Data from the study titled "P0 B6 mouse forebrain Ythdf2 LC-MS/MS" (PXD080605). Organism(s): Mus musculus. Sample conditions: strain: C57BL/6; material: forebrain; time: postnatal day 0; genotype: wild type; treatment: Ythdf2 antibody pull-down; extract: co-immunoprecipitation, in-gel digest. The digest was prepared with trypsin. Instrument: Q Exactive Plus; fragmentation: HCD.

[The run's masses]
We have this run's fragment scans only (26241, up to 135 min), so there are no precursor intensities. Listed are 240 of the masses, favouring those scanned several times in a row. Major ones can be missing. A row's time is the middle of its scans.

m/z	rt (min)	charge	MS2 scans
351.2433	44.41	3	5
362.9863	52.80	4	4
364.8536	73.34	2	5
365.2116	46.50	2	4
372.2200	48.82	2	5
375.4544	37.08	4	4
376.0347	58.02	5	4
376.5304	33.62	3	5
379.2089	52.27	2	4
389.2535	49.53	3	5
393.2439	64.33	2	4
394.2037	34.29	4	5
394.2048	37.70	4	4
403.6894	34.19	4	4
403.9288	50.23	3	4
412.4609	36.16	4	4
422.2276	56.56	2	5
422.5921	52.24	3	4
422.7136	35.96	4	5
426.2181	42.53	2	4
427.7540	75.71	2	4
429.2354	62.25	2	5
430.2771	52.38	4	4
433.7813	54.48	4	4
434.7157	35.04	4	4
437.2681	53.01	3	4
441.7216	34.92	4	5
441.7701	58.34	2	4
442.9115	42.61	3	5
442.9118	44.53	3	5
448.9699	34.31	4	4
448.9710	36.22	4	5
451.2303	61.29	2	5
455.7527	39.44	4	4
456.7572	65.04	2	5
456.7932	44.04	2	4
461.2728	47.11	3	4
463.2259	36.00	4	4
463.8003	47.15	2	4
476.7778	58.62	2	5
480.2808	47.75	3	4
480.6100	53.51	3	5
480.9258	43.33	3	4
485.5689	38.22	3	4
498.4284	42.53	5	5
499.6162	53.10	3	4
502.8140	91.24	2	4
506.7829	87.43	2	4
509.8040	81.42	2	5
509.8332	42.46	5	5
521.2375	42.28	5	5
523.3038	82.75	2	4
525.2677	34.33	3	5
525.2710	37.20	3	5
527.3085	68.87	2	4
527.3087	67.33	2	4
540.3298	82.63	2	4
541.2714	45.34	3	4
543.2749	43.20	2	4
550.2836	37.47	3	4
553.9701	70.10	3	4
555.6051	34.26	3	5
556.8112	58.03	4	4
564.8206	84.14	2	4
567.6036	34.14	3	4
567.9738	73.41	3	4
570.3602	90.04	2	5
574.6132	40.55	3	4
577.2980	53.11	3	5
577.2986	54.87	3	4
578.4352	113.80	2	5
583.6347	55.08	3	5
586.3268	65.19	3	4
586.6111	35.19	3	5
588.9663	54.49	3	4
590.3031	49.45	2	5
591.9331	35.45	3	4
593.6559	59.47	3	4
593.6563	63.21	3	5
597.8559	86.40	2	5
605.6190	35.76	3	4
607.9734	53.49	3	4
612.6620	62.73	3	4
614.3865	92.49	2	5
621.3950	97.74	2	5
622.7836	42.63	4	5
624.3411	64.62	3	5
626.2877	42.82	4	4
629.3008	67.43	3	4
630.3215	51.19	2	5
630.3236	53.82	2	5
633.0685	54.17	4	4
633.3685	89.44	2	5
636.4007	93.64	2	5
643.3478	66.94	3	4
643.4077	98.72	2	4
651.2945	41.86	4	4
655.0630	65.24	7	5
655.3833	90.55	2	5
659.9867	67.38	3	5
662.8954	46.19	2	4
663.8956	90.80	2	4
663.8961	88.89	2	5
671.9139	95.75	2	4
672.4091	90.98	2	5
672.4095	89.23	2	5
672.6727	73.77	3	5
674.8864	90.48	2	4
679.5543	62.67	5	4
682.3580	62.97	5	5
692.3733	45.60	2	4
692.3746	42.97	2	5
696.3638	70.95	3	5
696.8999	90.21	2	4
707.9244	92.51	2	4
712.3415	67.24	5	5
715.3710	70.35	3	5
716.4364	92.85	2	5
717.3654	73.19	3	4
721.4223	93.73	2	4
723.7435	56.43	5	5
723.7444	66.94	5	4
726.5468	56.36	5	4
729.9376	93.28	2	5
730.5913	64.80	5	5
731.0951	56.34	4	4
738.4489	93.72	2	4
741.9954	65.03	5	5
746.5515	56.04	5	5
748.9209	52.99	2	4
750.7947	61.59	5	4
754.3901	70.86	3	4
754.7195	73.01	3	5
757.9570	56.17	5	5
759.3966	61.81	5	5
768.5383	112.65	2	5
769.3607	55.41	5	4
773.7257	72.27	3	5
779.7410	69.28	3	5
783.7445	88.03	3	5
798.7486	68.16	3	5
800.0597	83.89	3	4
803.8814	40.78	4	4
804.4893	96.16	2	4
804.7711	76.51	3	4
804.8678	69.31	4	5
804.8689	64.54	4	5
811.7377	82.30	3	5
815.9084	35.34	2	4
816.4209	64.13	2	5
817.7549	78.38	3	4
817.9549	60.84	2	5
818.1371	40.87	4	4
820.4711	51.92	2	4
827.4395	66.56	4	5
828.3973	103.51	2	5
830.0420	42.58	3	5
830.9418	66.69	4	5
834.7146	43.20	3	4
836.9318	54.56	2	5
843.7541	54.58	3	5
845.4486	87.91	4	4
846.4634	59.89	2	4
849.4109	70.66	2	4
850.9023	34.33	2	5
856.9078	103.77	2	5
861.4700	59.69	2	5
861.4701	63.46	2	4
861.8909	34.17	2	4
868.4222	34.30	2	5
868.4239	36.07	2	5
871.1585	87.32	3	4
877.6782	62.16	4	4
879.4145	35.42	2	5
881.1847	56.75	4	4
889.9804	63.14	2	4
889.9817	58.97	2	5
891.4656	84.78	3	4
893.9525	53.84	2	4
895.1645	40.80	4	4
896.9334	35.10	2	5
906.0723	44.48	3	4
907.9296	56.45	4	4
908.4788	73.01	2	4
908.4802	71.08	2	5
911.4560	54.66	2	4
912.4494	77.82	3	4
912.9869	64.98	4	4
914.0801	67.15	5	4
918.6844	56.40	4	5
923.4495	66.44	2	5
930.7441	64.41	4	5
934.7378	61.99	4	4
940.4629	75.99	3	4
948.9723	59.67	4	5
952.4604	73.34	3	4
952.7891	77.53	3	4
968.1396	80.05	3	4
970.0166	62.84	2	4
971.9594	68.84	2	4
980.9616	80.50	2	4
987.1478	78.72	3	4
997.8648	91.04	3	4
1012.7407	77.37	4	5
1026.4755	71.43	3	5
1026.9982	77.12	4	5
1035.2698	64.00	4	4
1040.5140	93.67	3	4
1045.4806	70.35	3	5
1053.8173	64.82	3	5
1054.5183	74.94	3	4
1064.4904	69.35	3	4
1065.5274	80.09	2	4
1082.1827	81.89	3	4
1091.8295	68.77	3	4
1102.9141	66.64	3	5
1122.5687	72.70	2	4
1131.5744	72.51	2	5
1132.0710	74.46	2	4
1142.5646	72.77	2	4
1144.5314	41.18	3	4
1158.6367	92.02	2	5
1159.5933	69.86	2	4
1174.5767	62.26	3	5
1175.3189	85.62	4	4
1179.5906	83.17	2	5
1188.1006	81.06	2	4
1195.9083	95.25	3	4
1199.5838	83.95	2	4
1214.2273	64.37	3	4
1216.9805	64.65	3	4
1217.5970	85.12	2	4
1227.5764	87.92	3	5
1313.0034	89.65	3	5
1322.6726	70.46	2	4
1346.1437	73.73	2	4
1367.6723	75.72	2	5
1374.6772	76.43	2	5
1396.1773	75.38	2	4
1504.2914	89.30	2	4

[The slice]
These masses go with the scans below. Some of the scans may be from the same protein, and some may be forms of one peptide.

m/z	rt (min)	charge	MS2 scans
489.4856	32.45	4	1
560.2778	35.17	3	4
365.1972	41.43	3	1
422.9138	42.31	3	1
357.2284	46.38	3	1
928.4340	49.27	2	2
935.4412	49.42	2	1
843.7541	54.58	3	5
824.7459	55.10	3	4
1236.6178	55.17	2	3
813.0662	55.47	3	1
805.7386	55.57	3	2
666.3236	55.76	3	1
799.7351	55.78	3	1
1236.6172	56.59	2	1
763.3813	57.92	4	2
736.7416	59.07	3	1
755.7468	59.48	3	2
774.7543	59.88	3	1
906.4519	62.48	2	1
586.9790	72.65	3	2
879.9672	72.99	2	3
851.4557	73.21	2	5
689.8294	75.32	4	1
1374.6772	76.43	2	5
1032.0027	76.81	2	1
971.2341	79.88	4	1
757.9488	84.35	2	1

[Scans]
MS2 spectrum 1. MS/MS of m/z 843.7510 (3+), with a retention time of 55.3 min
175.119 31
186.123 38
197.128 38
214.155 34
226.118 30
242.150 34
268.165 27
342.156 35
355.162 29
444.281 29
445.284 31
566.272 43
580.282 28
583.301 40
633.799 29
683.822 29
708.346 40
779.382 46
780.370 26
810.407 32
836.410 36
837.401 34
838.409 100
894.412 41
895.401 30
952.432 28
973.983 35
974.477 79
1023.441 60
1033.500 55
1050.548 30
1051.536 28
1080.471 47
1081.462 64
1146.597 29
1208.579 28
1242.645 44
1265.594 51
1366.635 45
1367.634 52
Assignment: QLFHPEQLITGK[Glutaryl]EDAANNYAR (35%)
Peaks accounted for: 175.12 = y1, 708.35 = y6, 779.38 = y7, 894.41 = y8, 1023.44 = y9, 1265.59 = y10, 242.15 = b2, 214.16 = a2, 355.16 = internal PEQ

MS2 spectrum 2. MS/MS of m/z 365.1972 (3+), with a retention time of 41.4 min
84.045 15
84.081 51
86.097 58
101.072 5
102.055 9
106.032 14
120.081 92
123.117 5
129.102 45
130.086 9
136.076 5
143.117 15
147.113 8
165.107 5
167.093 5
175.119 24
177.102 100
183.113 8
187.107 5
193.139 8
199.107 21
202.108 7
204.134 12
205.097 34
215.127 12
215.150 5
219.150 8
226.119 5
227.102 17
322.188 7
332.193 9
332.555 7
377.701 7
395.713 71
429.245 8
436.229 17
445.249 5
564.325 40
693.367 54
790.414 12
Assignment: GFVPEKNFR (99%)
Peaks accounted for: 175.12 = y1, 322.19 = y2, 436.23 = y3, 564.33 = y4, 693.37 = y5, 790.41 = y6, 395.71 = y6++, 445.25 = y7++, 205.10 = b2, 377.70 = b7-H2O++, 177.10 = a2, 199.11 = internal PE-CO, 227.10 = internal PE, 84.05 = imm(E-H2O), 84.08 = imm(K-NH3), 102.06 = imm(E), 120.08 = imm(F)

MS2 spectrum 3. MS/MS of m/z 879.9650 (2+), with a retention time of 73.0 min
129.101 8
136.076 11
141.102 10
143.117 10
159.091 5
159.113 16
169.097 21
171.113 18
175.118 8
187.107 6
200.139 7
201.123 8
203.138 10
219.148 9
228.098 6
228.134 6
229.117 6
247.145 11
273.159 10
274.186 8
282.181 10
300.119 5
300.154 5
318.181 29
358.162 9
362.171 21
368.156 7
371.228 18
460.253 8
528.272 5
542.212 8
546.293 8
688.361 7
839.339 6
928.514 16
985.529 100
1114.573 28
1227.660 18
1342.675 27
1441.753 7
Assignment: AVFVDLEPTVIDE[Carbamidomethyl]VR (70%)
Peaks accounted for: 175.12 = y1, 274.19 = y2, 460.25 = y3, 688.36 = y5, 985.53 = y8, 1114.57 = y9, 1227.66 = y10, 1342.68 = y11, 1441.75 = y12, 171.11 = b2, 318.18 = b3, 143.12 = a2, 201.12 = internal TV, 219.15 = internal VF-CO, 229.12 = internal DL, 247.15 = internal VF, 358.16 = internal DLE, 362.17 = internal FVD

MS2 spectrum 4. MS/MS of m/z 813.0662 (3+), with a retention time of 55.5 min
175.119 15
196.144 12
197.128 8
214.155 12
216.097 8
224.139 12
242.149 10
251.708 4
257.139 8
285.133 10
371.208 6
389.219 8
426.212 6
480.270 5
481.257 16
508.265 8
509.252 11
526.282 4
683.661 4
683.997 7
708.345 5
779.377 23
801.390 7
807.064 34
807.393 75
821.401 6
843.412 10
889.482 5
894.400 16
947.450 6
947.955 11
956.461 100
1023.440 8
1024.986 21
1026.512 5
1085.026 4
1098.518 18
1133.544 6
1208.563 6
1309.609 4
Assignment: QLFHPEQLITGKEDAANNYAR and a sodium ion in place of a proton (+21.982 Da), position not fixed by the fragments (90%)
Peaks accounted for: 175.12 = y1, 708.35 = y6, 779.38 = y7, 894.40 = y8, 1023.44 = y9, 1208.56 = y11, 1309.61 = y12, 956.46 = y17++, 1024.99 = y18++, 683.66 = y18+++, 1098.52 = y19++, 242.15 = b2, 389.22 = b3, 526.28 = b4, 1133.54 = y10-H2O, 947.45 = y17-H2O++, 947.96 = y17-NH3++, 224.14 = b2-H2O, 371.21 = b3-H2O, 508.27 = b4-H2O, 509.25 = b4-NH3, 821.40 = b14-NH3++, 214.16 = a2, 807.06 = p-H2O+++, 807.39 = p-NH3+++, 257.14 = internal FH-CO, 285.13 = internal FH, 684.00 = y18+++ 13C

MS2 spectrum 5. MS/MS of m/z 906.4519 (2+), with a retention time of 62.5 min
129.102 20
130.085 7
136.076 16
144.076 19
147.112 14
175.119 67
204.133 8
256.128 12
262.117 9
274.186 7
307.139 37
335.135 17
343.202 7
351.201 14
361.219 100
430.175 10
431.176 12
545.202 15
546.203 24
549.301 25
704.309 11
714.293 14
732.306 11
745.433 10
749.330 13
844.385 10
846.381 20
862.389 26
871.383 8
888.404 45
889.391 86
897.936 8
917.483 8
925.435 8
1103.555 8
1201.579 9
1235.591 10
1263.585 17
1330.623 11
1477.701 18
Assignment: RTIQFVD[Carbamidomethyl]WC[Carbamidomethyl]PTGFK (40%)
Peaks accounted for: 147.11 = y1, 351.20 = y3, 549.30 = y5, 745.43 = b6, 917.48 = b7, 1103.56 = b8, 1263.59 = b9, 129.10 = y1-H2O, 130.09 = y1-NH3, 1235.59 = a9, 897.94 = p-NH3++

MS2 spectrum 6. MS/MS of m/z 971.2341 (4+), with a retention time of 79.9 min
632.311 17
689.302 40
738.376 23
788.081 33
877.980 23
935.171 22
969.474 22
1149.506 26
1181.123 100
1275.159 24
Assignment: SARDC[Carbamidomethyl]VPFSELASTPSGAFFQGISFPEISTRPPLGR (60%)
Peaks accounted for: 877.98 = y16++, 1181.12 = y22++, 1275.16 = y24++, 689.30 = b6, 1149.51 = b10

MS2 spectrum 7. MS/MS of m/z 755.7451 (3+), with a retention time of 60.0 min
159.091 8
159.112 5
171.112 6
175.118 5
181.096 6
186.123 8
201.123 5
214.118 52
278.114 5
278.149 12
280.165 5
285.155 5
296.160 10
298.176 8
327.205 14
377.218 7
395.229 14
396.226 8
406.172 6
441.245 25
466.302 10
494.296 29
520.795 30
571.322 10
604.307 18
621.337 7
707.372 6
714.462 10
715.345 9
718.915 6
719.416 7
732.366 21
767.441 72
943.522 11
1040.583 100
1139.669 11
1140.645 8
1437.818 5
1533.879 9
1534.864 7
Assignment: [Carbamidomethyl]-VGINYQPPTVVPGGDLAKVQR (70%)
Peaks accounted for: 175.12 = y1, 714.46 = y6, 943.52 = y9, 1040.58 = y10, 520.80 = y10++, 718.92 = y14++, 1533.88 = y15, 767.44 = y15++, 214.12 = b2, 327.21 = b3, 441.25 = b4, 604.31 = b5, 732.37 = b6, 715.35 = b6-NH3, 186.12 = a2, 171.11 = internal GI, 201.12 = internal TV, 278.11 = internal NY, 278.15 = internal PPT-H2O, 280.17 = internal PTV-H2O, 285.16 = internal GIN, 296.16 = internal PPT, 298.18 = internal PTV, 395.23 = internal PPTV, 406.17 = internal NYQ, 494.30 = internal PPTVV, 719.42 = y14++ 13C

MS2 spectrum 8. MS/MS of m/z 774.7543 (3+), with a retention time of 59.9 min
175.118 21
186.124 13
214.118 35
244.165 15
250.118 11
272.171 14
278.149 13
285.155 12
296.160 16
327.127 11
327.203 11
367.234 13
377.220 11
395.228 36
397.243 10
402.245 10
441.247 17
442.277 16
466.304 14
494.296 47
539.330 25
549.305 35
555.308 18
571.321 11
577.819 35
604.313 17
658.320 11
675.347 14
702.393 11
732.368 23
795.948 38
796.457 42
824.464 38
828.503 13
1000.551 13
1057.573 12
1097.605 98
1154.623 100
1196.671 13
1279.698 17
Assignment: VGINYQPPTVVPGGDLAK[Glutaryl]VQR (35%)
Peaks accounted for: 175.12 = y1, 402.25 = y3, 828.50 = y6, 1000.55 = y8, 1057.57 = y9, 1154.62 = y10, 577.82 = y10++, 824.46 = y15++, 675.35 = b6, 658.32 = b6-NH3, 296.16 = internal PPT

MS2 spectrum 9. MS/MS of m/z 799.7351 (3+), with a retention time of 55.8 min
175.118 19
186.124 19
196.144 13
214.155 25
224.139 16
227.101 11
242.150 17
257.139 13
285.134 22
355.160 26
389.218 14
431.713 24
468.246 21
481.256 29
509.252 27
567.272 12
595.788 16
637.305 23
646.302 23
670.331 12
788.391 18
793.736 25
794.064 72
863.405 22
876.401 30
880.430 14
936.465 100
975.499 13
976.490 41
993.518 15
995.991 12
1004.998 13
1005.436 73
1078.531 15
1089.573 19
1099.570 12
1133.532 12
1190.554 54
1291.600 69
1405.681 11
Compared with scan 4, this peptide measures about 39.99 Da lighter. The peaks in common include scan 4's b2, b3 and y1. Moved by the same mass, divided by the ion's charge: that scan's y17++ to 936.47, y18++ to 1005.00, y18+++ to 670.33, y19++ to 1078.53.
Assignment: QLFHPEQLITGKED[Dehydrated]AANNYAR (85%)
Peaks accounted for: 175.12 = y1, 637.31 = y5, 876.40 = y8, 1005.44 = y9, 1133.53 = y10, 567.27 = y10++, 1190.55 = y11, 595.79 = y11++, 1291.60 = y12, 646.30 = y12++, 936.47 = y17++, 1005.00 = y18++, 670.33 = y18+++, 1078.53 = y19++, 242.15 = b2, 389.22 = b3, 880.43 = b7, 993.52 = b8, 995.99 = y18-H2O++, 224.14 = b2-H2O, 509.25 = b4-NH3, 863.41 = b7-NH3, 431.71 = b7-H2O++, 975.50 = b8-H2O, 976.49 = b8-NH3, 1089.57 = b9-NH3, 214.16 = a2, 793.74 = p-H2O+++, 794.06 = p-NH3+++, 186.12 = internal GK, 227.10 = internal PE, 257.14 = internal FH-CO, 285.13 = internal FH, 355.16 = internal PEQ, 468.25 = internal PEQL

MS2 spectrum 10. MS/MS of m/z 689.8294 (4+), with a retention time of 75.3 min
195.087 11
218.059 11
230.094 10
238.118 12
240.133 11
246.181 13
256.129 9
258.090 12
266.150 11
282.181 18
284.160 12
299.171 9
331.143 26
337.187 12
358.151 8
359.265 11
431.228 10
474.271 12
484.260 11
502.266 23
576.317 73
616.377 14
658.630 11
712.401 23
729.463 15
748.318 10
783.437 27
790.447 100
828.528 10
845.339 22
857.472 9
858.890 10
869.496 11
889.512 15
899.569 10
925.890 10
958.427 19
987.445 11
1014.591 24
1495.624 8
Assignment: APSVFPLAPC[Carbamidomethyl]C[Carbamidomethyl]GDTPSSTVTLGC[Carbamidomethyl]LVK and a sodium ion in place of a proton (+21.982 Da), position not fixed by the fragments (40%)
Peaks accounted for: 246.18 = y2, 359.27 = y3, 576.32 = y5, 790.45 = y7, 889.51 = y8, 858.89 = y16++, 987.45 = y18++, 256.13 = b3, 502.27 = b5, 712.40 = b7, 783.44 = b8, 1495.62 = b14, 238.12 = b3-H2O, 337.19 = b4-H2O, 484.26 = b5-H2O, 474.27 = a5, 218.06 = internal C[Carbamidomethyl]G, 230.09 = internal PC[Carbamidomethyl]-CO, 258.09 = internal PC[Carbamidomethyl], 266.15 = internal PSV-H2O, 282.18 = internal PLA, 284.16 = internal PSV, 331.14 = internal LGC[Carbamidomethyl], 431.23 = internal PSVF

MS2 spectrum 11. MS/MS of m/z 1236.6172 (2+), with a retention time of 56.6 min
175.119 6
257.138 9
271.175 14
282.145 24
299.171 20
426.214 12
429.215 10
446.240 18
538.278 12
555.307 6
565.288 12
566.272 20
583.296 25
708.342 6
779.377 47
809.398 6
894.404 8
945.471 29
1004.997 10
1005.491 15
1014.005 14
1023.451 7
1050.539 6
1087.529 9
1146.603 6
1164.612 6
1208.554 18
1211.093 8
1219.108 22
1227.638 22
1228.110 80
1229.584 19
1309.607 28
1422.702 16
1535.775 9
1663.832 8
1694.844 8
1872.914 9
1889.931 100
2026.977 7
Compared with scan 4, this peptide measures about 35.04 Da heavier. Recurring here: that scan's y1, y6, y7, y8, y9, y11 and y12.
Assignment: [Carbamidomethyl]-QLFHPEQLITGKEDAANNYAR (65%)
Peaks accounted for: 175.12 = y1, 708.34 = y6, 779.38 = y7, 894.40 = y8, 1023.45 = y9, 1208.55 = y11, 1309.61 = y12, 1422.70 = y13, 1535.78 = y14, 1663.83 = y15, 1889.93 = y17, 945.47 = y17++, 2026.98 = y18, 1014.01 = y18++, 1087.53 = y19++, 299.17 = b2, 446.24 = b3, 583.30 = b4, 809.40 = b6, 1050.54 = b8, 1872.91 = y17-NH3, 1005.00 = y18-H2O++, 1005.49 = y18-NH3++, 282.15 = b2-NH3, 429.22 = b3-NH3, 565.29 = b4-H2O, 566.27 = b4-NH3, 1146.60 = b9-NH3, 271.18 = a2, 1228.11 = p-NH3++

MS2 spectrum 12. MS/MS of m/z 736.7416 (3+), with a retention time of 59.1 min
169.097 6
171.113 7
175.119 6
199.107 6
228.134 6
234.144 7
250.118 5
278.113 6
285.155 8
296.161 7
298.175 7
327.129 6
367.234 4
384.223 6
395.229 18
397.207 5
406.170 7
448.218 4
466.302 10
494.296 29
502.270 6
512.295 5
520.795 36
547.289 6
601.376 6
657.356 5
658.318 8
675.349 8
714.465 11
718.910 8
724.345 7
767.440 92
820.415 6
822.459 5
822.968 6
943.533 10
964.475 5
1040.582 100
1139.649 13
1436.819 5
Assignment: VGINYQPPTVVPGGDLAKVQR (99%)
Peaks accounted for: 175.12 = y1, 601.38 = y5, 714.47 = y6, 943.53 = y9, 1040.58 = y10, 520.80 = y10++, 1139.65 = y11, 1436.82 = y14, 718.91 = y14++, 767.44 = y15++, 384.22 = b4, 547.29 = b5, 675.35 = b6, 822.46 = y16-H2O++, 658.32 = b6-NH3, 171.11 = internal GI, 199.11 = internal PT, 228.13 = internal IN, 250.12 = internal NY-CO, 278.11 = internal NY, 285.16 = internal GIN, 296.16 = internal PPT, 298.18 = internal PTV, 327.13 = internal PGGD, 395.23 = internal PPTV, 406.17 = internal NYQ, 448.22 = internal GINY, 494.30 = internal PPTVV, 822.97 = y16-H2O++ 13C

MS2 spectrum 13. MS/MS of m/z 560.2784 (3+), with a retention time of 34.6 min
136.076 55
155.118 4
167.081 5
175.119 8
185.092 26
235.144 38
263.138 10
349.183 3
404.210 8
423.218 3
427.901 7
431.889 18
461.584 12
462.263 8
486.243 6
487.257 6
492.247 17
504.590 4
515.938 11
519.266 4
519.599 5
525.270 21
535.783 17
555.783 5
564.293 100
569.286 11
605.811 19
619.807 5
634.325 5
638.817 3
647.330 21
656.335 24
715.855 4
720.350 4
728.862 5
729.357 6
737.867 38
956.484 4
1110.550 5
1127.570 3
Assignment: VYTM[Carbamidomethyl]GPPREELSSR (55%); else [Carbamidomethyl]-VYTMGPPREELSSR (20%)
Too few site-determining ions to place the modification firmly.
Peaks accounted for, taking the likeliest candidate: 175.12 = y1, 349.18 = y3, 462.26 = y4, 720.35 = y6, 487.26 = y8++, 535.78 = y9++, 1127.57 = y10, 564.29 = y10++, 263.14 = b2, 956.48 = y8-NH3, 1110.55 = y10-NH3, 555.78 = y10-NH3++, 235.14 = a2, 136.08 = imm(Y)

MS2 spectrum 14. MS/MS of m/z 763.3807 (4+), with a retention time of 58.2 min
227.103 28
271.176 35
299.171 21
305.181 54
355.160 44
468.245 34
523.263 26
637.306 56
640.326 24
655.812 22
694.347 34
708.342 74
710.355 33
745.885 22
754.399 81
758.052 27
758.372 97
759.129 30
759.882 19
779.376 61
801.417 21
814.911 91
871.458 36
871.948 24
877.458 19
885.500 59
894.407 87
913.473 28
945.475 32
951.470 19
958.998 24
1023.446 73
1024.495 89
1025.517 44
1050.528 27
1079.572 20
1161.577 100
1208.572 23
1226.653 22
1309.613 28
Assignment: [Carbamidomethyl]-TGTYRQLFHPEQLITGKEDAANNYAR (35%); else TGTYRQLFH[Carbamidomethyl]PEQLITGKEDAANNYAR (10%)
Too few site-determining ions to place the modification firmly.
Peaks accounted for, taking the likeliest candidate: 523.26 = y4, 637.31 = y5, 708.34 = y6, 779.38 = y7, 894.41 = y8, 1023.45 = y9, 1208.57 = y11, 1309.61 = y12, 945.48 = y17++, 877.46 = b7, 1161.58 = b9, 694.35 = b11++, 758.37 = b12++, 814.91 = b13++, 871.46 = b14++, 758.05 = b19+++, 759.88 = y14-NH3++, 913.47 = b15-NH3++, 759.13 = p-NH3++++, 227.10 = internal PE, 355.16 = internal PEQ, 468.25 = internal PEQL

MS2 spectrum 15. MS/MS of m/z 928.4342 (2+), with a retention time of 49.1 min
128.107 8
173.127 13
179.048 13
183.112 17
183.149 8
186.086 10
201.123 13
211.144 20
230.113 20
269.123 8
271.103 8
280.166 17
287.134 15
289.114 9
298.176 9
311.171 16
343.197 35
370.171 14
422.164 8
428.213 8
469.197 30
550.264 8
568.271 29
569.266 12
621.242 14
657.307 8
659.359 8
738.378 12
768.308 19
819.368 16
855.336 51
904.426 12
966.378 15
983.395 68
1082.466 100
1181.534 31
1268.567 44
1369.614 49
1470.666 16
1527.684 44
Assignment: VTQGTTSVVQSFNRGDC[Carbamidomethyl] (99%)
Peaks accounted for: 179.05 = y1, 621.24 = y5, 768.31 = y6, 855.34 = y7, 983.40 = y8, 1082.47 = y9, 1181.53 = y10, 1268.57 = y11, 1369.61 = y12, 1470.67 = y13, 1527.68 = y14, 201.12 = b2, 966.38 = y8-NH3, 819.37 = y15-H2O++, 183.11 = b2-H2O, 311.17 = b3-H2O, 173.13 = a2, 186.09 = internal QG, 230.11 = internal TQ, 269.12 = internal TQG-H2O, 287.13 = internal TQG

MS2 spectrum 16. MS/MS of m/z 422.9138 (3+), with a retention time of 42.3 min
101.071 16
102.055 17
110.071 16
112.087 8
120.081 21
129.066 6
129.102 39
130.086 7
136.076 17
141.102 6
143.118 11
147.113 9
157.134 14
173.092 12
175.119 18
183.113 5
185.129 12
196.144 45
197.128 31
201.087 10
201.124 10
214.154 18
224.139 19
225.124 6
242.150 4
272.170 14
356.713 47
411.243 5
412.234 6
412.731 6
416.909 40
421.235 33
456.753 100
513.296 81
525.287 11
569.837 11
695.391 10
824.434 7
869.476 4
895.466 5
Assignment: QLLAEGINRPR (99%)
Peaks accounted for: 175.12 = y1, 272.17 = y2, 356.71 = y6++, 421.24 = y7++, 456.75 = y8++, 513.30 = y9++, 569.84 = y10++, 242.15 = b2, 411.24 = y3-NH3, 525.29 = y4-NH3, 695.39 = y6-NH3, 824.43 = y7-NH3, 895.47 = y8-NH3, 224.14 = b2-H2O, 225.12 = b2-NH3, 101.07 = a1, 214.15 = a2, 416.91 = p-H2O+++, 157.13 = internal LA-CO, 173.09 = internal AE-CO, 185.13 = internal LA, 201.09 = internal AE, 102.06 = imm(E), 112.09 = imm(R-NH3)

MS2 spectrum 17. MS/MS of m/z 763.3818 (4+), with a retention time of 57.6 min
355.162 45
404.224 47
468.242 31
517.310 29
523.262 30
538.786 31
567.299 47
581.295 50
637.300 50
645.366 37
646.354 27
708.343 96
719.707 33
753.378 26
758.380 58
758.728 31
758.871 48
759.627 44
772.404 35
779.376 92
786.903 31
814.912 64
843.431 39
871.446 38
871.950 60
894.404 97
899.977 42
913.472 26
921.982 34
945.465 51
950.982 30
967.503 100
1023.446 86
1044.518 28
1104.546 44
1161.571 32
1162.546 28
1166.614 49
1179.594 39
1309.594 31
Assignment: TGTYRQLFH[Carbamidomethyl]PEQLITGKEDAANNYAR (40%)
Peaks accounted for: 523.26 = y4, 637.30 = y5, 708.34 = y6, 779.38 = y7, 894.40 = y8, 1023.45 = y9, 1309.59 = y12, 945.47 = y17++, 967.50 = b8, 1161.57 = b9, 581.30 = b9++, 758.38 = b12++, 814.91 = b13++, 871.45 = b14++, 921.98 = b15++, 719.71 = b18+++, 843.43 = b22+++, 913.47 = b15-NH3++, 758.87 = p-H2O++++, 355.16 = internal PEQ, 468.24 = internal PEQL, 871.95 = b14++ 13C

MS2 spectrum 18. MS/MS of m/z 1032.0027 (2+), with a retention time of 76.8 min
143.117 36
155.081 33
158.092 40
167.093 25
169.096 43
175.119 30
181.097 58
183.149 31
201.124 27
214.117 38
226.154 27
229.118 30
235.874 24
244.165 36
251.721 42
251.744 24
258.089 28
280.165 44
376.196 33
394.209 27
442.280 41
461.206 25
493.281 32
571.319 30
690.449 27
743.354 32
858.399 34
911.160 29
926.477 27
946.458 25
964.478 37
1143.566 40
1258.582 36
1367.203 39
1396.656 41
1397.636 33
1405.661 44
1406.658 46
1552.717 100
Assignment: VNPTVFFDITADD[Carbamidomethyl]EPLGR (60%); else VNPTVFFDITAD[Carbamidomethyl]DEPLGR (10%)
Too few site-determining ions to place the modification firmly.
Peaks accounted for, taking the likeliest candidate: 175.12 = y1, 442.28 = y4, 571.32 = y5, 743.35 = y6, 858.40 = y7, 1143.57 = y10, 1258.58 = y11, 1405.66 = y12, 1552.72 = y13, 214.12 = b2, 158.09 = y1-NH3, 394.21 = b4-H2O, 493.28 = b5-H2O, 1406.66 = y12 13C

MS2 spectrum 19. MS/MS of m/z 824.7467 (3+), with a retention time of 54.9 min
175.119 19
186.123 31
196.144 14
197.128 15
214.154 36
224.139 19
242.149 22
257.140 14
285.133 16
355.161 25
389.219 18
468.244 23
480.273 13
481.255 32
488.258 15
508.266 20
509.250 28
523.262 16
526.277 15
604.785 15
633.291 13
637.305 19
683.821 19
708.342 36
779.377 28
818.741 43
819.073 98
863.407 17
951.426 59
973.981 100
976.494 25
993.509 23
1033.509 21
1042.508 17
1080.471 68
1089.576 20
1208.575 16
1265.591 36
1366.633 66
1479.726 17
Compared with scan 4, the neutral mass is about 35.04 Da heavier. Recurring here: that scan's b2, b3, b4, y1, y6 and y7. Shifted by that mass, divided by the ion's charge: scan 4's y17++ to 973.98, y18++ to 1042.51.
Assignment: QLFHPEQLITGKED[Carbamidomethyl]AANNYAR (75%)
Peaks accounted for: 175.12 = y1, 523.26 = y4, 637.31 = y5, 708.34 = y6, 779.38 = y7, 951.43 = y8, 1080.47 = y9, 1208.58 = y10, 604.79 = y10++, 1265.59 = y11, 633.29 = y11++, 1366.63 = y12, 683.82 = y12++, 1479.73 = y13, 973.98 = y17++, 1042.51 = y18++, 242.15 = b2, 389.22 = b3, 526.28 = b4, 993.51 = b8, 1033.51 = y18-H2O++, 224.14 = b2-H2O, 508.27 = b4-H2O, 509.25 = b4-NH3, 863.41 = b7-NH3, 976.49 = b8-NH3, 488.26 = b8-H2O++, 1089.58 = b9-NH3, 214.15 = a2, 818.74 = p-H2O+++, 819.07 = p-NH3+++, 186.12 = internal GK, 257.14 = internal FH-CO, 285.13 = internal FH, 355.16 = internal PEQ, 468.24 = internal PEQL

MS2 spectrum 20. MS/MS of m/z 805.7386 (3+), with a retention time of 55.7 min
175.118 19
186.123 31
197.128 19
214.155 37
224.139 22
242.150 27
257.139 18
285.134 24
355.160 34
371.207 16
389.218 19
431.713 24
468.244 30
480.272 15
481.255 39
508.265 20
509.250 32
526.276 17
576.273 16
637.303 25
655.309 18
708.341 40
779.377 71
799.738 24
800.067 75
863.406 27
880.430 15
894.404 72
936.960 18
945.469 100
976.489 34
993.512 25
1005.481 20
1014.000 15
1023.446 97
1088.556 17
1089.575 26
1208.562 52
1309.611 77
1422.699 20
Relative to scan 9, this peptide measures about 18.01 Da heavier. Shared peaks include scan 9's b2, b3, b7, b8, y1 and y5. Shifted by that mass, divided by the ion's charge: scan 9's y8 to 894.40, y9 to 1023.45, y10++ to 576.27, y11 to 1208.56, y12 to 1309.61.
Assignment: QLFHPEQLITGKEDAANNYAR (99%)
Peaks accounted for: 175.12 = y1, 637.30 = y5, 708.34 = y6, 779.38 = y7, 894.40 = y8, 1023.45 = y9, 576.27 = y10++, 1208.56 = y11, 1309.61 = y12, 655.31 = y12++, 1422.70 = y13, 945.47 = y17++, 1014.00 = y18++, 242.15 = b2, 389.22 = b3, 526.28 = b4, 880.43 = b7, 993.51 = b8, 936.96 = y17-NH3++, 1005.48 = y18-NH3++, 224.14 = b2-H2O, 371.21 = b3-H2O, 508.27 = b4-H2O, 509.25 = b4-NH3, 863.41 = b7-NH3, 431.71 = b7-H2O++, 976.49 = b8-NH3, 1089.58 = b9-NH3, 214.16 = a2, 799.74 = p-H2O+++, 800.07 = p-NH3+++, 186.12 = internal GK, 257.14 = internal FH-CO, 285.13 = internal FH, 355.16 = internal PEQ, 468.24 = internal PEQL

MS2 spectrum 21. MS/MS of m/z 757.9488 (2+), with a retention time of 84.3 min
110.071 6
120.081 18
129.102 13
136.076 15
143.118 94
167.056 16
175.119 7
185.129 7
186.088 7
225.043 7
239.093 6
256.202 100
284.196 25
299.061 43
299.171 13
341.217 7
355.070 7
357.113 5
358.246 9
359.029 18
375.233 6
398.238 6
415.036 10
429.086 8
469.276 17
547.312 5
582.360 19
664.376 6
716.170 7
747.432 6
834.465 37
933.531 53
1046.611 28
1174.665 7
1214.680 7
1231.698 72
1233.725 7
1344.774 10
Assignment: [Carbamidomethyl]-LIGQIVSSITASLR (80%)
Peaks accounted for: 175.12 = y1, 375.23 = y3, 547.31 = y5, 747.43 = y7, 834.47 = y8, 933.53 = y9, 1046.61 = y10, 1174.67 = y11, 1231.70 = y12, 1344.77 = y13, 284.20 = b2, 341.22 = b3, 469.28 = b4, 582.36 = b5, 1214.68 = y12-NH3, 664.38 = y13-NH3++, 143.12 = a1, 256.20 = a2, 186.09 = internal GQ, 299.17 = internal IGQ, 398.24 = internal GQIV

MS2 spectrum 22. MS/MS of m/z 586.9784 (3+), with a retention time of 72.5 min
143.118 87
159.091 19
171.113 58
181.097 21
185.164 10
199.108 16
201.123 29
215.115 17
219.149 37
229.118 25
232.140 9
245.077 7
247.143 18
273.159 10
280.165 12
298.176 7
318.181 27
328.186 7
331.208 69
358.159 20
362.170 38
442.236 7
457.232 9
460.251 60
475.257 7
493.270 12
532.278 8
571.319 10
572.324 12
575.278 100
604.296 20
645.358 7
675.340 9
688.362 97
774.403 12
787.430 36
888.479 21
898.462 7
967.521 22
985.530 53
Assignment: unknown

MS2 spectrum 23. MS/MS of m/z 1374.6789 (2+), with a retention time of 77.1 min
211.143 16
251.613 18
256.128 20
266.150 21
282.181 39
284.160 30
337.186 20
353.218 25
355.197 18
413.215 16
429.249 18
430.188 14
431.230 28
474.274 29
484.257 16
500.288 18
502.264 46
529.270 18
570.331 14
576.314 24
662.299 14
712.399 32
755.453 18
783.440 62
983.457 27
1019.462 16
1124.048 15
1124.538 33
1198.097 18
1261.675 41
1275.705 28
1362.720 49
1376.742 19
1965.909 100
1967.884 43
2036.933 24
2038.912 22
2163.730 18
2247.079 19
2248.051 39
Assignment: none found

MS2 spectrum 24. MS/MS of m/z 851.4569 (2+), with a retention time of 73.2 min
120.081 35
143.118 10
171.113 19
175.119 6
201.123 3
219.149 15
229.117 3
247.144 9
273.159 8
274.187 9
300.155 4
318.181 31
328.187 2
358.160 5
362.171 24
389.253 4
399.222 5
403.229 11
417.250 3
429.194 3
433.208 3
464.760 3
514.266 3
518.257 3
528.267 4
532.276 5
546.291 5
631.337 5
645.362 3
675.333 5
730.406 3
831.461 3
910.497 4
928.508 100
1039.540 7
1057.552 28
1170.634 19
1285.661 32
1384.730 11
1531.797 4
Assignment: AVFVDLEPTVIDEVR (99%)
Peaks accounted for: 175.12 = y1, 274.19 = y2, 403.23 = y3, 518.26 = y4, 631.34 = y5, 730.41 = y6, 831.46 = y7, 928.51 = y8, 464.76 = y8++, 1057.55 = y9, 1170.63 = y10, 1285.66 = y11, 1384.73 = y12, 1531.80 = y13, 171.11 = b2, 318.18 = b3, 417.25 = b4, 532.28 = b5, 645.36 = b6, 910.50 = y8-H2O, 1039.54 = y9-H2O, 514.27 = b5-H2O, 143.12 = a2, 389.25 = a4, 201.12 = internal TV, 219.15 = internal VF-CO, 229.12 = internal DL, 247.14 = internal VF, 328.19 = internal VDL, 358.16 = internal DLE, 362.17 = internal FVD, 120.08 = imm(F)

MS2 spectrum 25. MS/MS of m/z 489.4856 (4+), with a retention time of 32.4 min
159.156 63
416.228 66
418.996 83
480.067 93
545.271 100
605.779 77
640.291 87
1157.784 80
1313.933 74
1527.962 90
Assignment: RAPADTHSSSAESIEGSPR (60%)
Peaks accounted for: 416.23 = y4, 545.27 = y5, 605.78 = b12++, 640.29 = b13-H2O++

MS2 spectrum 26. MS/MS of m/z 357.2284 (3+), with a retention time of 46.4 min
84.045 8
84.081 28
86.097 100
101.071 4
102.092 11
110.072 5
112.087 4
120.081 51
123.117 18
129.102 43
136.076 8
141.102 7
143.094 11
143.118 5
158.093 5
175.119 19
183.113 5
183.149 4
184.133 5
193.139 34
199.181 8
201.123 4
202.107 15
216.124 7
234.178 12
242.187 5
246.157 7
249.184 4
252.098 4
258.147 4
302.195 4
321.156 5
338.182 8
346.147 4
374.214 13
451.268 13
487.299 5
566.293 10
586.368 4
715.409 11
Assignment: LLKEVLQAR (99%)
Peaks accounted for: 175.12 = y1, 246.16 = y2, 374.21 = y3, 487.30 = y4, 586.37 = y5, 715.41 = y6, 158.09 = y1-NH3, 199.18 = a2, 84.05 = imm(E-H2O), 84.08 = imm(K-NH3), 86.10 = imm(L/I), 101.07 = imm(Q), 112.09 = imm(R-NH3)

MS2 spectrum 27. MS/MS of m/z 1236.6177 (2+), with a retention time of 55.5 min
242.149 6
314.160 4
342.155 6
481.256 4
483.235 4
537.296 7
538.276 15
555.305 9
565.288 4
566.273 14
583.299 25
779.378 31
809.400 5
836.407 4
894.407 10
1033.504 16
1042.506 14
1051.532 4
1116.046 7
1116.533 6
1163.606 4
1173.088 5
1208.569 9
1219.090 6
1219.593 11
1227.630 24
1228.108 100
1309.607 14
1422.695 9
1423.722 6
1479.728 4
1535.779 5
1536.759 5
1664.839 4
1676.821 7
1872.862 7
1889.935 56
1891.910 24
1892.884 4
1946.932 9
Against scan 20, the neutral mass is about 57.03 Da heavier. Shared peaks include scan 20's b2, y7, y8, y11, y12 and y13. Shifted by that mass, divided by the ion's charge: that scan's b4 to 583.30, y18++ to 1042.51.
Assignment: QLFH[Carbamidomethyl]PEQLITGKEDAANNYAR (90%)
Peaks accounted for: 779.38 = y7, 894.41 = y8, 1208.57 = y11, 1309.61 = y12, 1422.70 = y13, 1535.78 = y14, 1889.94 = y17, 1042.51 = y18++, 1116.05 = y19++, 242.15 = b2, 583.30 = b4, 809.40 = b6, 1163.61 = b9, 565.29 = b4-H2O, 566.27 = b4-NH3, 1033.50 = b8-NH3, 1676.82 = b14-NH3, 555.31 = a4, 1228.11 = p-NH3++, 314.16 = internal FH[Carbamidomethyl]-CO, 342.16 = internal FH[Carbamidomethyl]

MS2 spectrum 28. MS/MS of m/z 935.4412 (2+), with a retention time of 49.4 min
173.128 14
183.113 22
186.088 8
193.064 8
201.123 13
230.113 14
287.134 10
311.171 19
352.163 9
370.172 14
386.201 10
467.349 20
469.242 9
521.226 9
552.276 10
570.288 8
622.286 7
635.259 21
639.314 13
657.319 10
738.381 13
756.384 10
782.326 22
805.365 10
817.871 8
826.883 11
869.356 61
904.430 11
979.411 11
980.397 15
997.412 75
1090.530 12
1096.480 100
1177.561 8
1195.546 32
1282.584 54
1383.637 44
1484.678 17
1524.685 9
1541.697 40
Compared with scan 15, the neutral mass is about 14.01 Da heavier. Recurring here: scan 15's b2. Moved by the same mass: that scan's y1 to 193.06, y5 to 635.26, y6 to 782.33, y7 to 869.36, y8 to 997.41.
Assignment: VTQGTTSVVQSFNRGDC[Propionamide] (90%)
Peaks accounted for: 193.06 = y1, 635.26 = y5, 782.33 = y6, 869.36 = y7, 997.41 = y8, 1096.48 = y9, 1195.55 = y10, 1282.58 = y11, 1383.64 = y12, 1484.68 = y13, 1541.70 = y14, 201.12 = b2, 386.20 = b4, 979.41 = y8-H2O, 980.40 = y8-NH3, 1524.69 = y14-NH3, 183.11 = b2-H2O, 311.17 = b3-H2O, 469.24 = b5-H2O, 570.29 = b6-H2O, 657.32 = b7-H2O, 756.38 = b8-H2O, 173.13 = a2, 186.09 = internal QG, 230.11 = internal TQ, 287.13 = internal TQG

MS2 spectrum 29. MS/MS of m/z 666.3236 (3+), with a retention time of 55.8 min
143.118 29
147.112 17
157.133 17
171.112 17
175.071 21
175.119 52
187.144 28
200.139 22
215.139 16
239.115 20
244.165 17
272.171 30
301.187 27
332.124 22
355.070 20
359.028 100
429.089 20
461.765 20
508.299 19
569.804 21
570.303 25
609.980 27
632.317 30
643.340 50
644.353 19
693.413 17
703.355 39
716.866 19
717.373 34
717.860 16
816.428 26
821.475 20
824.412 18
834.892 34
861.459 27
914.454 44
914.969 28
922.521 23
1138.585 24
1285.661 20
Assignment: DSFNTFFSETGAGKHVPR (99%)
Peaks accounted for: 175.12 = y1, 272.17 = y2, 508.30 = y4, 693.41 = y6, 821.48 = y8, 922.52 = y9, 461.77 = y9++, 1138.59 = y11, 569.80 = y11++, 1285.66 = y12, 643.34 = y12++, 716.87 = y13++, 824.41 = y15++, 332.12 = b3-H2O, 175.07 = a2, 570.30 = y11++ 13C

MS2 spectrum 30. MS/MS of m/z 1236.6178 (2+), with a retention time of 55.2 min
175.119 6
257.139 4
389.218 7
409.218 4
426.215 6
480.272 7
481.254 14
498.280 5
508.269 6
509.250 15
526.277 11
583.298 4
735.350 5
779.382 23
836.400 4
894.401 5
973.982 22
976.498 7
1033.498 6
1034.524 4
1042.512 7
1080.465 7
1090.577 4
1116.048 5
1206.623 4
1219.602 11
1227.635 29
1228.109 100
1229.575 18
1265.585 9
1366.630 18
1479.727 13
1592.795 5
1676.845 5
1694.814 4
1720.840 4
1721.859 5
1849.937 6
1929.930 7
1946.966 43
Same precursor as scan 27 and at about the same time. A modification may sit on another residue here, which would move the fragments between the two sites. The peaks in common include scan 27's y7, y8, y18++ and y19++.
Assignment: QLFHPEQLITGKE[Carbamidomethyl]DAANNYAR (85%)
Peaks accounted for: 175.12 = y1, 409.22 = y3, 779.38 = y7, 894.40 = y8, 1080.47 = y9, 1265.59 = y11, 1366.63 = y12, 1479.73 = y13, 1592.80 = y14, 1720.84 = y15, 1849.94 = y16, 1946.97 = y17, 973.98 = y17++, 1042.51 = y18++, 1116.05 = y19++, 389.22 = b3, 526.28 = b4, 1929.93 = y17-NH3, 1033.50 = y18-H2O++, 508.27 = b4-H2O, 509.25 = b4-NH3, 735.35 = b6-NH3, 976.50 = b8-NH3, 1676.85 = b14-NH3, 498.28 = a4, 1228.11 = p-NH3++

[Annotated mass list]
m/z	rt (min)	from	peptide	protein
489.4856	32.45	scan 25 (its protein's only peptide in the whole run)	RAPADTHSSSAESIEGSPR (uncertain)	Agap1, if the peptide is right (rests on one peptide)
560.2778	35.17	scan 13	VYTM[Carbamidomethyl]GPPREELSSR (uncertain)	-
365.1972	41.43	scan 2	GFVPEKNFR	Thrap3
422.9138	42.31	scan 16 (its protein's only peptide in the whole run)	QLLAEGINRPR	Top3b (rests on one peptide)
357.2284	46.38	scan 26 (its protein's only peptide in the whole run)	LLKEVLQAR	Leng8 (rests on one peptide)
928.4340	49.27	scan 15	VTQGTTSVVQSFNRGDC[Carbamidomethyl]	-
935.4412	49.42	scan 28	VTQGTTSVVQSFNRGDC[Propionamide]	-
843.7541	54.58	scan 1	QLFHPEQLITGK[Glutaryl]EDAANNYAR (only a guess)	Tuba1a (or a close relative), if the peptide is right
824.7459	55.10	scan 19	QLFHPEQLITGKED[Carbamidomethyl]AANNYAR (uncertain)	Tuba1a (or a close relative), if the peptide is right
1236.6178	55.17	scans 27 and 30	QLFH[Carbamidomethyl]PEQLITGKEDAANNYAR	Tuba1a (or a close relative)
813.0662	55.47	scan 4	QLFHPEQLITGKEDAANNYAR, carrying a sodium ion in place of a proton (+21.982 Da) at an undetermined site	Tuba1a (or a close relative)
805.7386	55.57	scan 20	QLFHPEQLITGKEDAANNYAR	Tuba1a (or a close relative)
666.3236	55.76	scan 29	DSFNTFFSETGAGKHVPR	Tuba1a (or a close relative)
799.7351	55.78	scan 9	QLFHPEQLITGKED[Dehydrated]AANNYAR	Tuba1a (or a close relative)
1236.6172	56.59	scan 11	[Carbamidomethyl]-QLFHPEQLITGKEDAANNYAR (uncertain)	Tuba1a (or a close relative), if the peptide is right
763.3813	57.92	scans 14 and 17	TGTYRQLFH[Carbamidomethyl]PEQLITGKEDAANNYAR (only a guess)	Tuba1a (or a close relative), if the peptide is right
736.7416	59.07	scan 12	VGINYQPPTVVPGGDLAKVQR	Tuba1a (or a close relative)
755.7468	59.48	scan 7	[Carbamidomethyl]-VGINYQPPTVVPGGDLAKVQR (uncertain)	Tuba1a (or a close relative), if the peptide is right
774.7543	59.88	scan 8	VGINYQPPTVVPGGDLAK[Glutaryl]VQR (only a guess)	Tuba1a (or a close relative), if the peptide is right
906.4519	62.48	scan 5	RTIQFVD[Carbamidomethyl]WC[Carbamidomethyl]PTGFK (only a guess)	Tuba1a (or a close relative), if the peptide is right
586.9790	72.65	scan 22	unassigned	-
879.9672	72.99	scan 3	AVFVDLEPTVIDE[Carbamidomethyl]VR (uncertain)	Tuba1a (or a close relative), if the peptide is right
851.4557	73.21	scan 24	AVFVDLEPTVIDEVR	Tuba1a (or a close relative)
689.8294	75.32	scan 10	APSVFPLAPC[Carbamidomethyl]C[Carbamidomethyl]GDTPSSTVTLGC[Carbamidomethyl]LVK plus a sodium ion in place of a proton (+21.982 Da), site not determined (only a guess)	-
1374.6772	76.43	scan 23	unassigned	-
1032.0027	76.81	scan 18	VNPTVFFDITADD[Carbamidomethyl]EPLGR (uncertain)	Ppia, if the peptide is right
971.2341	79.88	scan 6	SARDC[Carbamidomethyl]VPFSELASTPSGAFFQGISFPEISTRPPLGR (uncertain)	Tmpo, if the peptide is right
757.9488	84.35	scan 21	[Carbamidomethyl]-LIGQIVSSITASLR (uncertain)	Tuba1a (or a close relative), if the peptide is right

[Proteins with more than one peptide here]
- Scans 4, 9, 12, 20, 24, 27, 29 and 30: 4 peptides of Tubulin alpha-1A chain (Tuba1a, P68369). These scans cover residues 47-79, 85-105 and 353-373 of its 451 residues. Each could also come from a close relative. Scans 1, 3, 5, 7, 8, 11, 14, 17, 19 and 21 may belong here too.